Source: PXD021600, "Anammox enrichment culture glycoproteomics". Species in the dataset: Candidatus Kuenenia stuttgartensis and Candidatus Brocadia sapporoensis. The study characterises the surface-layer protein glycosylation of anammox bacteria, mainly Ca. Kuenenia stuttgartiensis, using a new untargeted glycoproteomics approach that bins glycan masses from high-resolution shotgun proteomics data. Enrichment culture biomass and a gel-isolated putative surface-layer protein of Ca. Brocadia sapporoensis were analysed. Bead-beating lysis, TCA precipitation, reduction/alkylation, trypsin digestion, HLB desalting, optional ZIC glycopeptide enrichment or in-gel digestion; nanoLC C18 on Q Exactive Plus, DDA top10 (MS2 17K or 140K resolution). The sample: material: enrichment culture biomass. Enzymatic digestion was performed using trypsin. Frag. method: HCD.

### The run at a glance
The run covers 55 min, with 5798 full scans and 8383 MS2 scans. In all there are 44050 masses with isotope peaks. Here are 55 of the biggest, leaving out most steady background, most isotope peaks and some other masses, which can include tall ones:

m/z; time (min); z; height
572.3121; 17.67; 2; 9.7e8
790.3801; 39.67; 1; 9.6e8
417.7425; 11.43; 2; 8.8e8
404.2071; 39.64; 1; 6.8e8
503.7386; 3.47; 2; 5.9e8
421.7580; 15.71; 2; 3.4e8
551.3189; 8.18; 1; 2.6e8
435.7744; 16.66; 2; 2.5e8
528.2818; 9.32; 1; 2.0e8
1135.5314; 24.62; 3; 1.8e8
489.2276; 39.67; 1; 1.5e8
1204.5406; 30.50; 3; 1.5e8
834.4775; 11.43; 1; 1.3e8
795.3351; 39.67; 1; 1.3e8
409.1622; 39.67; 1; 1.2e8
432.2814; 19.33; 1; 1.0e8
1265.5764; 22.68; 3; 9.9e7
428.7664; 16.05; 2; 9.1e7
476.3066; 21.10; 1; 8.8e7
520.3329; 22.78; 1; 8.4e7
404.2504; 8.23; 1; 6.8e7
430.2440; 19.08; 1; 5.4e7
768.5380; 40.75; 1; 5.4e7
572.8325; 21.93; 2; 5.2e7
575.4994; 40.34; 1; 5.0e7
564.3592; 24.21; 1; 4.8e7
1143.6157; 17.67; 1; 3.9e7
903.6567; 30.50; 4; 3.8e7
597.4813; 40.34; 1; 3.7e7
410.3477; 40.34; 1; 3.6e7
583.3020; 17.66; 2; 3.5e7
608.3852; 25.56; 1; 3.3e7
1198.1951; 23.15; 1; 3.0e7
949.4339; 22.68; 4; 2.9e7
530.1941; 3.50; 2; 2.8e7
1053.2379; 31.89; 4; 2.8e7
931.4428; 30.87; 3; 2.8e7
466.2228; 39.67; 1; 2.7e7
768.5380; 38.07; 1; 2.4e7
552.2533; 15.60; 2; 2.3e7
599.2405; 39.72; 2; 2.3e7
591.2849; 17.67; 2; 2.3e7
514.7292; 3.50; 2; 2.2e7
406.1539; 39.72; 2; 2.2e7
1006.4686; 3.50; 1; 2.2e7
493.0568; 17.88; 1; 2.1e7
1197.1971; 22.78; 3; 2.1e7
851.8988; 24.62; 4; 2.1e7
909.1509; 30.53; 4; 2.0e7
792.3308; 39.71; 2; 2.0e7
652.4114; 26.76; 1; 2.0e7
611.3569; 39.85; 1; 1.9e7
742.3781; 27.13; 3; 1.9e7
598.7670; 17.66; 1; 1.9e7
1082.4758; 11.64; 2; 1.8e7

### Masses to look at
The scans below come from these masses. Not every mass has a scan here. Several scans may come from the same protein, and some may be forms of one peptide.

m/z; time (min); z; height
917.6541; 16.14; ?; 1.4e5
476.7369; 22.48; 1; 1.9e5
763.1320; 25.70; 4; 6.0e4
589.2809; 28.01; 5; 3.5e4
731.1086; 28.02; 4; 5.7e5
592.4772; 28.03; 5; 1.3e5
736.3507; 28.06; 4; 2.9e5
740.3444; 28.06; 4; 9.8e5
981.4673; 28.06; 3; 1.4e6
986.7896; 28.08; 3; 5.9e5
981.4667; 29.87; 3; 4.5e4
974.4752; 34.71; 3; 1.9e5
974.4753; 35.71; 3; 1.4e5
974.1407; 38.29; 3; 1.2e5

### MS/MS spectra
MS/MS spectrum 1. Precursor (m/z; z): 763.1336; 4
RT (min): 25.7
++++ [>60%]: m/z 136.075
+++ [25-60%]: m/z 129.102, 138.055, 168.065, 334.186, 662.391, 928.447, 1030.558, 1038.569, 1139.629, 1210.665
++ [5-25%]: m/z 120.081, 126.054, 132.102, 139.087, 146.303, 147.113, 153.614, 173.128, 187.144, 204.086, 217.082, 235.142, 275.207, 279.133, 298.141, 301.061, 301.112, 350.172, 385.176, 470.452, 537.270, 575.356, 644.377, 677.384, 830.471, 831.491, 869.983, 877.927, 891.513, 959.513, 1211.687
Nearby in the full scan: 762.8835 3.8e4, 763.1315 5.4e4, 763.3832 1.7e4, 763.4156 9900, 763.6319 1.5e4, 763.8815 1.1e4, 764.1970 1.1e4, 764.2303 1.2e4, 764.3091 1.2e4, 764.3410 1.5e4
Annotated peaks: 147.113 is y1; 275.207 is y2; 677.384 is y6; 891.513 is y8; 1038.569 is y9; 1139.629 is y10; 1210.665 is y11; 877.927 is y16^2; 928.447 is y17^2; 575.356 is b5; 662.391 is b6; 830.471 is b8; 959.513 is b9; 1030.558 is b10; 129.102 is y1-H2O; 644.377 is b6-H2O; 217.082 is int TD; 298.141 is int PAE; 301.112 is int DGQ; 350.172 is int TFT; 120.081 is F immonium; 136.075 is Y immonium
Peptide call: KFVTVSPAEAYTDEDGQATFTITATEKK picked at isotope +1 (high)
Source protein: Big-1 domain-containing protein (BIY37_01210, A0A1V6M312)

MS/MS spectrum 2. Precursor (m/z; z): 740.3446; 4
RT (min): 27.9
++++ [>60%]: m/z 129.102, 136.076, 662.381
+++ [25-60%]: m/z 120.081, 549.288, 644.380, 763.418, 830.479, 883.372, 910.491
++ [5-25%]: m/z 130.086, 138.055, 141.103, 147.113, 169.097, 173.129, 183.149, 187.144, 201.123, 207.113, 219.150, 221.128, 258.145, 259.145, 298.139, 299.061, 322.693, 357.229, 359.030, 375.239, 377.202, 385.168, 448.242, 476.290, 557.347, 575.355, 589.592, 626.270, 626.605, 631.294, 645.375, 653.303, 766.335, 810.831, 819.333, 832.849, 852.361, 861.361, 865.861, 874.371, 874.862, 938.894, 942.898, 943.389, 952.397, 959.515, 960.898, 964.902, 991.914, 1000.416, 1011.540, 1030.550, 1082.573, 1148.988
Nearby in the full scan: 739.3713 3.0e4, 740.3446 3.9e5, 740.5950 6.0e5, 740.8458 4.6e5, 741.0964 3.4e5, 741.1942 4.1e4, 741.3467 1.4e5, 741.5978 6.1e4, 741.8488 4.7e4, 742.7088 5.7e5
Annotated peaks: 147.113 is y1; 377.202 is y3; 448.242 is y4; 549.288 is y5; 763.418 is y7; 910.491 is y8; 1011.540 is y9; 1082.573 is y10; 832.849 is y15^2; 883.372 is y16^2; 964.902 is y17^2; 1000.416 is y18^2; 375.239 is b3; 476.290 is b4; 575.355 is b5; 662.381 is b6; 830.479 is b8; 959.515 is b9; 1030.550 is b10; 874.862 is b16^2; 938.894 is b17^2; 1148.988 is b21^2; 129.102 is y1-H2O; 130.086 is y1-NH3; 258.145 is y2-H2O; 766.335 is y14-H2O^2; 874.371 is y16-H2O^2; 991.914 is y18-NH3^2; 259.145 is b2-NH3; 357.229 is b3-H2O; 557.347 is b5-H2O; 644.380 is b6-H2O; 322.693 is b6-H2O^2; 865.861 is b16-H2O^2; 141.103 is int PA-CO; 169.097 is int PA; 173.129 is int VT-CO; 201.123 is int VT; 298.139 is int PAE; 385.168 is int SPAE; 120.081 is F immonium; 136.076 is Y immonium
Peptide call: KFVTVSPAEAYTDEDGQATFTITATEK and a calcium ion in place of two protons (+37.947 Da), position not fixed by the fragments (fairly high)
Source protein: Big-1 domain-containing protein (BIY37_01210, A0A1V6M312)

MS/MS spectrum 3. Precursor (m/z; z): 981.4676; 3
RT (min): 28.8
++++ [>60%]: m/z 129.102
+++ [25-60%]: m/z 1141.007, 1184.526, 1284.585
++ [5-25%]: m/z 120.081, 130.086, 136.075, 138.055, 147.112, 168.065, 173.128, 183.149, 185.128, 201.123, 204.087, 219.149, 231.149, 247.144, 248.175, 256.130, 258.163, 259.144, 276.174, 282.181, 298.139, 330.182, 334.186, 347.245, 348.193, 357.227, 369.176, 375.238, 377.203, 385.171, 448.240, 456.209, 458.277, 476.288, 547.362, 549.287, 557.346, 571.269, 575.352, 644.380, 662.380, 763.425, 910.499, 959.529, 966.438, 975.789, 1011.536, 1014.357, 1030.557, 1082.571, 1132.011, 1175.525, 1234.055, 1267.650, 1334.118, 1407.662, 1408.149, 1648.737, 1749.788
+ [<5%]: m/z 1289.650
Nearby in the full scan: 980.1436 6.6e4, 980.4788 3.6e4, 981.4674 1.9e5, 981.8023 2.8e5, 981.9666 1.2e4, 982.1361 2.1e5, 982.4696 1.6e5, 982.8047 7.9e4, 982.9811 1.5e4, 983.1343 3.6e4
Against scan 2, this peptide measures about 15.97 Da lighter. Recurring here: scan 2's y1, y3, y4, y5, y7, y8, y9 and y10. Moved by the same mass, divided by the ion's charge: scan 2's b21^2 to 1141.007.
Annotated peaks: 147.112 is y1; 377.203 is y3; 448.240 is y4; 549.287 is y5; 763.425 is y7; 910.499 is y8; 1011.536 is y9; 1082.571 is y10; 1267.650 is y12; 1648.737 is y15; 1749.788 is y16; 1184.526 is y22^2; 1234.055 is y23^2; 1284.585 is y24^2; 1407.662 is y26^2; 276.174 is b2; 375.238 is b3; 476.288 is b4; 575.352 is b5; 662.380 is b6; 959.529 is b9; 1030.557 is b10; 966.438 is b18^2; 1141.007 is b21^2; 1334.118 is b25^2; 129.102 is y1-H2O; 130.086 is y1-NH3; 1175.525 is y22-H2O^2; 258.163 is b2-H2O; 259.144 is b2-NH3; 357.227 is b3-H2O; 458.277 is b4-H2O; 557.346 is b5-H2O; 644.380 is b6-H2O; 1132.011 is b21-H2O^2; 248.175 is a2; 347.245 is a3; 547.362 is a5; 975.789 is prec-NH3^3; 173.128 is int VT-CO; 201.123 is int VT; 219.149 is int FV-CO; 247.144 is int FV; 256.130 is int SPA; 298.139 is int PAE; 330.182 is int FVT-H2O; 348.193 is int FVT; 369.176 is int PAEA; 385.171 is int SPAE; 120.081 is F immonium; 136.075 is Y immonium
Peptide call: KFVTVSPAEAYTDEDGQATFTITATEK with a sodium ion in place of a proton (+21.982 Da) (unlocalised) (fairly high)
Source protein: Big-1 domain-containing protein (BIY37_01210, A0A1V6M312)

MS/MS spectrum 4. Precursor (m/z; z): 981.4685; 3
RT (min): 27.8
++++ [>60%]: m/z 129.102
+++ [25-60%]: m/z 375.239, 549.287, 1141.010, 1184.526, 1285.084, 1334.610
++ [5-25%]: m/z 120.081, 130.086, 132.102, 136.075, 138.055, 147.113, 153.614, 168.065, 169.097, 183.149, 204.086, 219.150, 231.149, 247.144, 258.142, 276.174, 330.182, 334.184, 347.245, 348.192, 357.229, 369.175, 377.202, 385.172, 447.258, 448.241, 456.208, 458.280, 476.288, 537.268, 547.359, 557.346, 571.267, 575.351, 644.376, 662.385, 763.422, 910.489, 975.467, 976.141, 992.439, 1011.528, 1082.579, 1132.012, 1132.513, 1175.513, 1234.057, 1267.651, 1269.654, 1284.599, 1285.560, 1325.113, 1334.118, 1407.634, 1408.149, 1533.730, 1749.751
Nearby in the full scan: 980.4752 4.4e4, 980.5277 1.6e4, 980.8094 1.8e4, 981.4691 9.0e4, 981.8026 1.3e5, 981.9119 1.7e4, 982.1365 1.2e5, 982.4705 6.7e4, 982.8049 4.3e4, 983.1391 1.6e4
The same precursor as scan 3. Shared peaks include scan 3's y9, y10, y12, y16, y22^2, y23^2, y24^2 and y26^2.
Annotated peaks: 147.113 is y1; 377.202 is y3; 448.241 is y4; 549.287 is y5; 763.422 is y7; 910.489 is y8; 1011.528 is y9; 1082.579 is y10; 1267.651 is y12; 1533.730 is y14; 1749.751 is y16; 992.439 is y18^2; 1184.526 is y22^2; 1234.057 is y23^2; 1284.599 is y24^2; 1407.634 is y26^2; 276.174 is b2; 375.239 is b3; 476.288 is b4; 575.351 is b5; 662.385 is b6; 1141.010 is b21^2; 1334.118 is b25^2; 129.102 is y1-H2O; 130.086 is y1-NH3; 258.142 is y2-H2O; 1175.513 is y22-H2O^2; 357.229 is b3-H2O; 458.280 is b4-H2O; 557.346 is b5-H2O; 644.376 is b6-H2O; 1132.012 is b21-H2O^2; 1132.513 is b21-NH3^2; 1325.113 is b25-H2O^2; 347.245 is a3; 547.359 is a5; 975.467 is prec-H2O^3; 169.097 is int PA; 219.150 is int FV-CO; 247.144 is int FV; 330.182 is int FVT-H2O; 348.192 is int FVT; 369.175 is int PAEA; 385.172 is int SPAE; 447.258 is int FVTV; 120.081 is F immonium; 136.075 is Y immonium; 1334.610 is b25^2+i
Peptide call: KFVTVSPAEAYTDEDGQATFTITATEK with a sodium ion in place of a proton (+21.982 Da); the site is not settled (fairly high)
Source protein: Big-1 domain-containing protein (BIY37_01210, A0A1V6M312)

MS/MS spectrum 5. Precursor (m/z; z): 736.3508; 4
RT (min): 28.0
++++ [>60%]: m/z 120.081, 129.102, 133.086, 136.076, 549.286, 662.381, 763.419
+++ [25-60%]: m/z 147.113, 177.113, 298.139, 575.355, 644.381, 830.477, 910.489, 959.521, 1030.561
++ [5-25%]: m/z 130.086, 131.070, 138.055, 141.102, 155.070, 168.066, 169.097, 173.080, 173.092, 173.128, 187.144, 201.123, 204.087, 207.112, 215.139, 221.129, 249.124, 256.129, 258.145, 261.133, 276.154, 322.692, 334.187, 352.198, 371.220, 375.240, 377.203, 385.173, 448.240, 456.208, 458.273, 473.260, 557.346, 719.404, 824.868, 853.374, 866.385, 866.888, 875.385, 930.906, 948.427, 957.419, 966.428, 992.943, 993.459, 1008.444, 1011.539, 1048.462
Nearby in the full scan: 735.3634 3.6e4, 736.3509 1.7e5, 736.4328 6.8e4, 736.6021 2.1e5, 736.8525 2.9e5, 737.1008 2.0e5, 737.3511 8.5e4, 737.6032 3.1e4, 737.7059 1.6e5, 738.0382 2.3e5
The same neutral mass as scan 3, at another charge. A modification may sit on another residue here, which would move the fragments between the two sites. Shared peaks include that scan's b18^2, y1, y3, y4, y5, y7, y8 and y9.
Annotated peaks: 147.113 is y1; 276.154 is y2; 377.203 is y3; 448.240 is y4; 549.286 is y5; 763.419 is y7; 910.489 is y8; 1011.539 is y9; 824.868 is y15^2; 875.385 is y16^2; 375.240 is b3; 575.355 is b5; 662.381 is b6; 830.477 is b8; 959.521 is b9; 1030.561 is b10; 866.888 is b16^2; 930.906 is b17^2; 966.428 is b18^2; 129.102 is y1-H2O; 130.086 is y1-NH3; 258.145 is y2-H2O; 866.385 is y16-H2O^2; 1048.462 is y19-NH3^2; 458.273 is b4-H2O; 557.346 is b5-H2O; 644.381 is b6-H2O; 322.692 is b6-H2O^2; 371.220 is b7-H2O^2; 957.419 is b18-H2O^2; 1008.444 is b19-NH3^2; 141.102 is int PA-CO; 169.097 is int PA; 173.092 is int AT; 173.128 is int VT-CO; 187.144 is int TI-CO; 201.123 is int VT; 215.139 is int TI; 221.129 is int TF-CO; 249.124 is int TF; 256.129 is int SPA; 298.139 is int PAE; 385.173 is int SPAE; 120.081 is F immonium; 136.076 is Y immonium
Peptide call: KFVTVSPAEAYTDEDGQATFTITATEK with a sodium ion in place of a proton (+21.982 Da) (unlocalised) (fairly high)
Source protein: Big-1 domain-containing protein (BIY37_01210, A0A1V6M312)

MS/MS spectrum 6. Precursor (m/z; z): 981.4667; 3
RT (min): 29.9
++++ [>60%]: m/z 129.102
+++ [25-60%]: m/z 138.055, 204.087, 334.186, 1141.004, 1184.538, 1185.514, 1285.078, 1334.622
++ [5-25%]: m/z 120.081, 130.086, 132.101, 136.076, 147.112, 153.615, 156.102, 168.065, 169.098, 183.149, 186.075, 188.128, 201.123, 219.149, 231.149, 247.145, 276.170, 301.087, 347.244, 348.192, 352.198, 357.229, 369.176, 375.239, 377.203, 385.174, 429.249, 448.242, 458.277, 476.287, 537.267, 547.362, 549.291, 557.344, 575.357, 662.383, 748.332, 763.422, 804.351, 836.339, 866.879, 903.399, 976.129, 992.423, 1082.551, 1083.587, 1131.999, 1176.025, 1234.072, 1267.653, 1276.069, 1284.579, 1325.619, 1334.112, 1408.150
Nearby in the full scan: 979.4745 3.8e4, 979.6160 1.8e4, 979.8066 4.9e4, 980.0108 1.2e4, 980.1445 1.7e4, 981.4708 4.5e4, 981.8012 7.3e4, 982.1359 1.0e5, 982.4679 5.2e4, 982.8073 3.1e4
Same precursor as scan 3. A modification may sit on another residue here, which would move the fragments between the two sites. The peaks in common include that scan's y3, y4, y5, y7, y12, y22^2, y23^2 and y24^2.
Annotated peaks: 147.112 is y1; 377.203 is y3; 448.242 is y4; 549.291 is y5; 763.422 is y7; 1267.653 is y12; 1184.538 is y22^2; 1234.072 is y23^2; 1284.579 is y24^2; 276.170 is b2; 375.239 is b3; 476.287 is b4; 575.357 is b5; 662.383 is b6; 866.879 is b16^2; 1141.004 is b21^2; 1334.112 is b25^2; 129.102 is y1-H2O; 130.086 is y1-NH3; 1176.025 is y22-NH3^2; 1276.069 is y24-NH3^2; 357.229 is b3-H2O; 458.277 is b4-H2O; 557.344 is b5-H2O; 1131.999 is b21-H2O^2; 1325.619 is b25-NH3^2; 347.244 is a3; 547.362 is a5; 169.098 is int PA; 201.123 is int VT; 219.149 is int FV-CO; 247.145 is int FV; 348.192 is int FVT; 120.081 is F immonium; 136.076 is Y immonium; 1285.078 is y24^2+i; 1334.622 is b25^2+i
Peptide call: KFVTVSPAEAYTDEDGQATFTITATEK and a sodium ion in place of a proton (+21.982 Da), position not fixed by the fragments (fairly high)
Source protein: Big-1 domain-containing protein (BIY37_01210, A0A1V6M312)

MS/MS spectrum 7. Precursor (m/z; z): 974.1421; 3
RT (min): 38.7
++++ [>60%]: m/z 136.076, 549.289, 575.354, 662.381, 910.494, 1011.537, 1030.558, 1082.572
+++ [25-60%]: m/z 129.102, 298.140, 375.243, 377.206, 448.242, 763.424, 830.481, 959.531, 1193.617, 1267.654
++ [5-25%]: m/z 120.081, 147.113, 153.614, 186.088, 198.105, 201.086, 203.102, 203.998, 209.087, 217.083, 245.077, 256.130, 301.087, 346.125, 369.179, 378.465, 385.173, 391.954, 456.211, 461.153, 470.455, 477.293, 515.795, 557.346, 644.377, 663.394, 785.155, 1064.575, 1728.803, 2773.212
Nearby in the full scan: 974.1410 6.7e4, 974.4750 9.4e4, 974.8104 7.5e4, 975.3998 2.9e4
Compared with scan 5, the neutral mass is about 21.97 Da lighter. The peaks in common include scan 5's b10, y1, y3, y4, y5, y7, y8 and y9.
Annotated peaks: 147.113 is y1; 377.206 is y3; 448.242 is y4; 549.289 is y5; 763.424 is y7; 910.494 is y8; 1011.537 is y9; 1082.572 is y10; 1267.654 is y12; 375.243 is b3; 575.354 is b5; 662.381 is b6; 830.481 is b8; 959.531 is b9; 1030.558 is b10; 1193.617 is b11; 129.102 is y1-H2O; 1064.575 is y10-H2O; 557.346 is b5-H2O; 644.377 is b6-H2O; 186.088 is int GQ; 201.086 is int AE; 217.083 is int TD; 245.077 is int DE; 256.130 is int SPA; 298.140 is int PAE; 346.125 is int TDE; 369.179 is int PAEA; 385.173 is int SPAE; 461.153 is int TDED; 120.081 is F immonium; 136.076 is Y immonium
Peptide call: KFVTVSPAEAYTDEDGQATFTITATEK (high)
Source protein: Big-1 domain-containing protein (BIY37_01210, A0A1V6M312)

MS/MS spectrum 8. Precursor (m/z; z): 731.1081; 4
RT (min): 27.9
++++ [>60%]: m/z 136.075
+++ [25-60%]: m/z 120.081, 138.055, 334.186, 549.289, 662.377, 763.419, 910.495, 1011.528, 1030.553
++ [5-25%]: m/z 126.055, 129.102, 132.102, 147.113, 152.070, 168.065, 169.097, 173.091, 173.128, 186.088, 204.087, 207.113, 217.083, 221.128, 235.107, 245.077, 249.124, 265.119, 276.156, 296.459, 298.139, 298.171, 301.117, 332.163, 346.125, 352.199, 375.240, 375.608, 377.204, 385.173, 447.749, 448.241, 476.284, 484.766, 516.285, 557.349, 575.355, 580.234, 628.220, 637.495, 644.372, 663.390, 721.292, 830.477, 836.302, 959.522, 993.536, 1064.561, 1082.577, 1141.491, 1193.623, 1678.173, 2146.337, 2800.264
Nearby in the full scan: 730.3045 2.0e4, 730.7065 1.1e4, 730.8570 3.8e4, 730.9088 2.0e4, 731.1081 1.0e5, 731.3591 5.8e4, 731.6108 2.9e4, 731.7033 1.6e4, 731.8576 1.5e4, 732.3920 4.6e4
Annotated peaks: 147.113 is y1; 276.156 is y2; 377.204 is y3; 448.241 is y4; 549.289 is y5; 763.419 is y7; 910.495 is y8; 1011.528 is y9; 1082.577 is y10; 375.240 is b3; 476.284 is b4; 575.355 is b5; 830.477 is b8; 959.522 is b9; 1030.553 is b10; 1193.623 is b11; 129.102 is y1-H2O; 993.536 is y9-H2O; 1064.561 is y10-H2O; 557.349 is b5-H2O; 644.372 is b6-H2O; 169.097 is int PA; 173.091 is int AT; 186.088 is int GQ; 207.113 is int AY-CO; 217.083 is int TD; 221.128 is int TF-CO; 235.107 is int AY; 245.077 is int DE; 249.124 is int TF; 265.119 is int YT; 298.139 is int PAE; 301.117 is int DGQ; 346.125 is int TDE; 385.173 is int SPAE; 120.081 is F immonium; 136.075 is Y immonium
Peptide call: KFVTVSPAEAYTDEDGQATFTITATEK picked at isotope +1 (high)
Source protein: Big-1 domain-containing protein (BIY37_01210, A0A1V6M312)

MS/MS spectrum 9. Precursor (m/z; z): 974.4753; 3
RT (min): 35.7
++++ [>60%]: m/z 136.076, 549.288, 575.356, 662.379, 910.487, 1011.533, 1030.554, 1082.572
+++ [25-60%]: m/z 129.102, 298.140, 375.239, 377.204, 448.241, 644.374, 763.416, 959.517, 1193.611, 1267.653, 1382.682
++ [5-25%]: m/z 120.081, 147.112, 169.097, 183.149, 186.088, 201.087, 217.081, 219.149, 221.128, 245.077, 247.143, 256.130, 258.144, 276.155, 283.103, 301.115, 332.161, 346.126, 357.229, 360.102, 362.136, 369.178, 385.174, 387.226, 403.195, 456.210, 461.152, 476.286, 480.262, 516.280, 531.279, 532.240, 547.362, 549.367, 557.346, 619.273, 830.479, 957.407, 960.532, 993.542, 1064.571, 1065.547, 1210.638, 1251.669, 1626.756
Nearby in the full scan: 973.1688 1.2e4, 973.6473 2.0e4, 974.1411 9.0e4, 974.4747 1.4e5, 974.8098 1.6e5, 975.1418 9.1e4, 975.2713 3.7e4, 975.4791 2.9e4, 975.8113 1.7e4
Annotated peaks: 147.112 is y1; 276.155 is y2; 377.204 is y3; 448.241 is y4; 549.288 is y5; 763.416 is y7; 910.487 is y8; 1011.533 is y9; 1082.572 is y10; 1210.638 is y11; 1267.653 is y12; 1382.682 is y13; 1626.756 is y15; 375.239 is b3; 476.286 is b4; 575.356 is b5; 662.379 is b6; 830.479 is b8; 959.517 is b9; 480.262 is b9^2; 1030.554 is b10; 1193.611 is b11; 129.102 is y1-H2O; 258.144 is y2-H2O; 531.279 is y5-H2O; 1064.571 is y10-H2O; 1065.547 is y10-NH3; 357.229 is b3-H2O; 557.346 is b5-H2O; 644.374 is b6-H2O; 547.362 is a5; 169.097 is int PA; 186.088 is int GQ; 201.087 is int AE; 217.081 is int TD; 219.149 is int FV-CO; 245.077 is int DE; 247.143 is int FV; 256.130 is int SPA; 298.140 is int PAE; 301.115 is int DGQ; 346.126 is int TDE; 360.102 is int DED; 369.178 is int PAEA; 385.174 is int SPAE; 387.226 is int VTVS; 461.152 is int TDED; 532.240 is int PAEAY; 120.081 is F immonium; 136.076 is Y immonium
Peptide call: KFVTVSPAEAYTDEDGQATFTITATEK picked at isotope +1 (high)
Source protein: Big-1 domain-containing protein (BIY37_01210, A0A1V6M312)

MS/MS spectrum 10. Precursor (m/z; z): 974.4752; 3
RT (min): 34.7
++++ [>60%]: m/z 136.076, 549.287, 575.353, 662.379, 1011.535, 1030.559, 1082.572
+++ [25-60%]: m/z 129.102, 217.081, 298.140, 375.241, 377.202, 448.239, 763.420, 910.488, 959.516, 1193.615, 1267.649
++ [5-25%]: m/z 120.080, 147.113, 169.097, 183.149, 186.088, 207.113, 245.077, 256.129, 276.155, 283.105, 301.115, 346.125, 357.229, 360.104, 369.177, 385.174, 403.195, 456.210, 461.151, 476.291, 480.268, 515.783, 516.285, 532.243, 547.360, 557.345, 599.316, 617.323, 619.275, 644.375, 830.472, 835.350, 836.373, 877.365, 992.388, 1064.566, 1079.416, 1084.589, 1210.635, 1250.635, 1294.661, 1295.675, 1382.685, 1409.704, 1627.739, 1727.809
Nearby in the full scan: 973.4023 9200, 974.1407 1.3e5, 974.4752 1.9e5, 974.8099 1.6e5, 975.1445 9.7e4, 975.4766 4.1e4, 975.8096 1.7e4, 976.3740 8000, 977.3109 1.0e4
Annotated peaks: 147.113 is y1; 276.155 is y2; 377.202 is y3; 448.239 is y4; 549.287 is y5; 763.420 is y7; 910.488 is y8; 1011.535 is y9; 1082.572 is y10; 1210.635 is y11; 1267.649 is y12; 1382.685 is y13; 1727.809 is y16; 375.241 is b3; 476.291 is b4; 575.353 is b5; 662.379 is b6; 830.472 is b8; 959.516 is b9; 480.268 is b9^2; 1030.559 is b10; 515.783 is b10^2; 1193.615 is b11; 1294.661 is b12; 1409.704 is b13; 129.102 is y1-H2O; 1064.566 is y10-H2O; 1250.635 is y12-NH3; 357.229 is b3-H2O; 557.345 is b5-H2O; 644.375 is b6-H2O; 547.360 is a5; 169.097 is int PA; 186.088 is int GQ; 217.081 is int TD; 245.077 is int DE; 256.129 is int SPA; 298.140 is int PAE; 301.115 is int DGQ; 346.125 is int TDE; 360.104 is int DED; 369.177 is int PAEA; 385.174 is int SPAE; 461.151 is int TDED; 532.243 is int PAEAY; 120.080 is F immonium; 136.076 is Y immonium; 516.285 is b10^2+i; 1295.675 is b12+i
Peptide call: KFVTVSPAEAYTDEDGQATFTITATEK picked at isotope +1 (high)
Source protein: Big-1 domain-containing protein (BIY37_01210, A0A1V6M312)

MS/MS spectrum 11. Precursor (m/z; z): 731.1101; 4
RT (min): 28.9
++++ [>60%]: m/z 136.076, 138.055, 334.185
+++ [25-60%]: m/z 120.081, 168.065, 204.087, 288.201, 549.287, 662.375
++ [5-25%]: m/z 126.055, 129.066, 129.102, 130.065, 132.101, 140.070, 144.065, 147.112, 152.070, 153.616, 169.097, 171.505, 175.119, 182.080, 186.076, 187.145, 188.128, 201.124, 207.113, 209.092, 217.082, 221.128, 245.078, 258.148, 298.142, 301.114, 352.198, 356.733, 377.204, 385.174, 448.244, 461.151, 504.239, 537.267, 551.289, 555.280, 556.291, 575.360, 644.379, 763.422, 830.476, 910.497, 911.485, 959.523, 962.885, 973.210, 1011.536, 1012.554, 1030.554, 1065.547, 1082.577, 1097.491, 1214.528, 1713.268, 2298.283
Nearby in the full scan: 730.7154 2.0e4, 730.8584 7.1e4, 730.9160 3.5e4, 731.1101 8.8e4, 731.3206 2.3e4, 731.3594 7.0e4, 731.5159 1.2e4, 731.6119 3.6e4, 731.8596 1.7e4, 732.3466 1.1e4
Annotated peaks: 147.112 is y1; 377.204 is y3; 448.244 is y4; 549.287 is y5; 763.422 is y7; 910.497 is y8; 1011.536 is y9; 1082.577 is y10; 575.360 is b5; 662.375 is b6; 830.476 is b8; 959.523 is b9; 1030.554 is b10; 129.102 is y1-H2O; 258.148 is y2-H2O; 1065.547 is y10-NH3; 644.379 is b6-H2O; 1012.554 is b10-H2O; 298.142 is int PAE; 301.114 is int DGQ; 385.174 is int SPAE; 461.151 is int TDED; 120.081 is F immonium; 136.076 is Y immonium
Peptide call: KFVTVSPAEAYTDEDGQATFTITATEK picked at isotope +1 (high)
Source protein: Big-1 domain-containing protein (BIY37_01210, A0A1V6M312)

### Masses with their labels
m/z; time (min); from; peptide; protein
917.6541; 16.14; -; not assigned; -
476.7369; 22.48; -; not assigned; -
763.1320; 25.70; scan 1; KFVTVSPAEAYTDEDGQATFTITATEKK picked at isotope +1; Big-1 domain-containing protein (A0A1V6M312)
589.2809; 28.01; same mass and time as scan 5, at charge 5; KFVTVSPAEAYTDEDGQATFTITATEK with a sodium ion in place of a proton (+21.982 Da) (unlocalised); Big-1 domain-containing protein (A0A1V6M312)
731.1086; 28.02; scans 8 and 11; KFVTVSPAEAYTDEDGQATFTITATEK picked at isotope +1; Big-1 domain-containing protein (A0A1V6M312)
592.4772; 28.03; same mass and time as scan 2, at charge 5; KFVTVSPAEAYTDEDGQATFTITATEK + a calcium ion in place of two protons (+37.947 Da) (site open); Big-1 domain-containing protein (A0A1V6M312)
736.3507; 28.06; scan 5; KFVTVSPAEAYTDEDGQATFTITATEK plus a sodium ion in place of a proton (+21.982 Da), site not determined; Big-1 domain-containing protein (A0A1V6M312)
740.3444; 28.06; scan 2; KFVTVSPAEAYTDEDGQATFTITATEK + a calcium ion in place of two protons (+37.947 Da) (site open); Big-1 domain-containing protein (A0A1V6M312)
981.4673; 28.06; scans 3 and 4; KFVTVSPAEAYTDEDGQATFTITATEK, carrying a sodium ion in place of a proton (+21.982 Da) at an undetermined site; Big-1 domain-containing protein (A0A1V6M312)
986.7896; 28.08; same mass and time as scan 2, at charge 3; KFVTVSPAEAYTDEDGQATFTITATEK + a calcium ion in place of two protons (+37.947 Da) (site open); Big-1 domain-containing protein (A0A1V6M312)
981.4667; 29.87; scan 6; KFVTVSPAEAYTDEDGQATFTITATEK plus a sodium ion in place of a proton (+21.982 Da), site not determined; Big-1 domain-containing protein (A0A1V6M312)
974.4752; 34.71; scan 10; KFVTVSPAEAYTDEDGQATFTITATEK picked at isotope +1; Big-1 domain-containing protein (A0A1V6M312)
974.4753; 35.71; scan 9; KFVTVSPAEAYTDEDGQATFTITATEK picked at isotope +1; Big-1 domain-containing protein (A0A1V6M312)
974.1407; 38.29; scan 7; KFVTVSPAEAYTDEDGQATFTITATEK; Big-1 domain-containing protein (A0A1V6M312)

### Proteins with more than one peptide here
- Scans 1, 2, 3, 4, 5, 6, 7, 8, 9, 10 and 11: 2 peptides of Big-1 domain-containing protein (BIY37_01210, A0A1V6M312). These scans cover residues 10-37 of its 62 residues.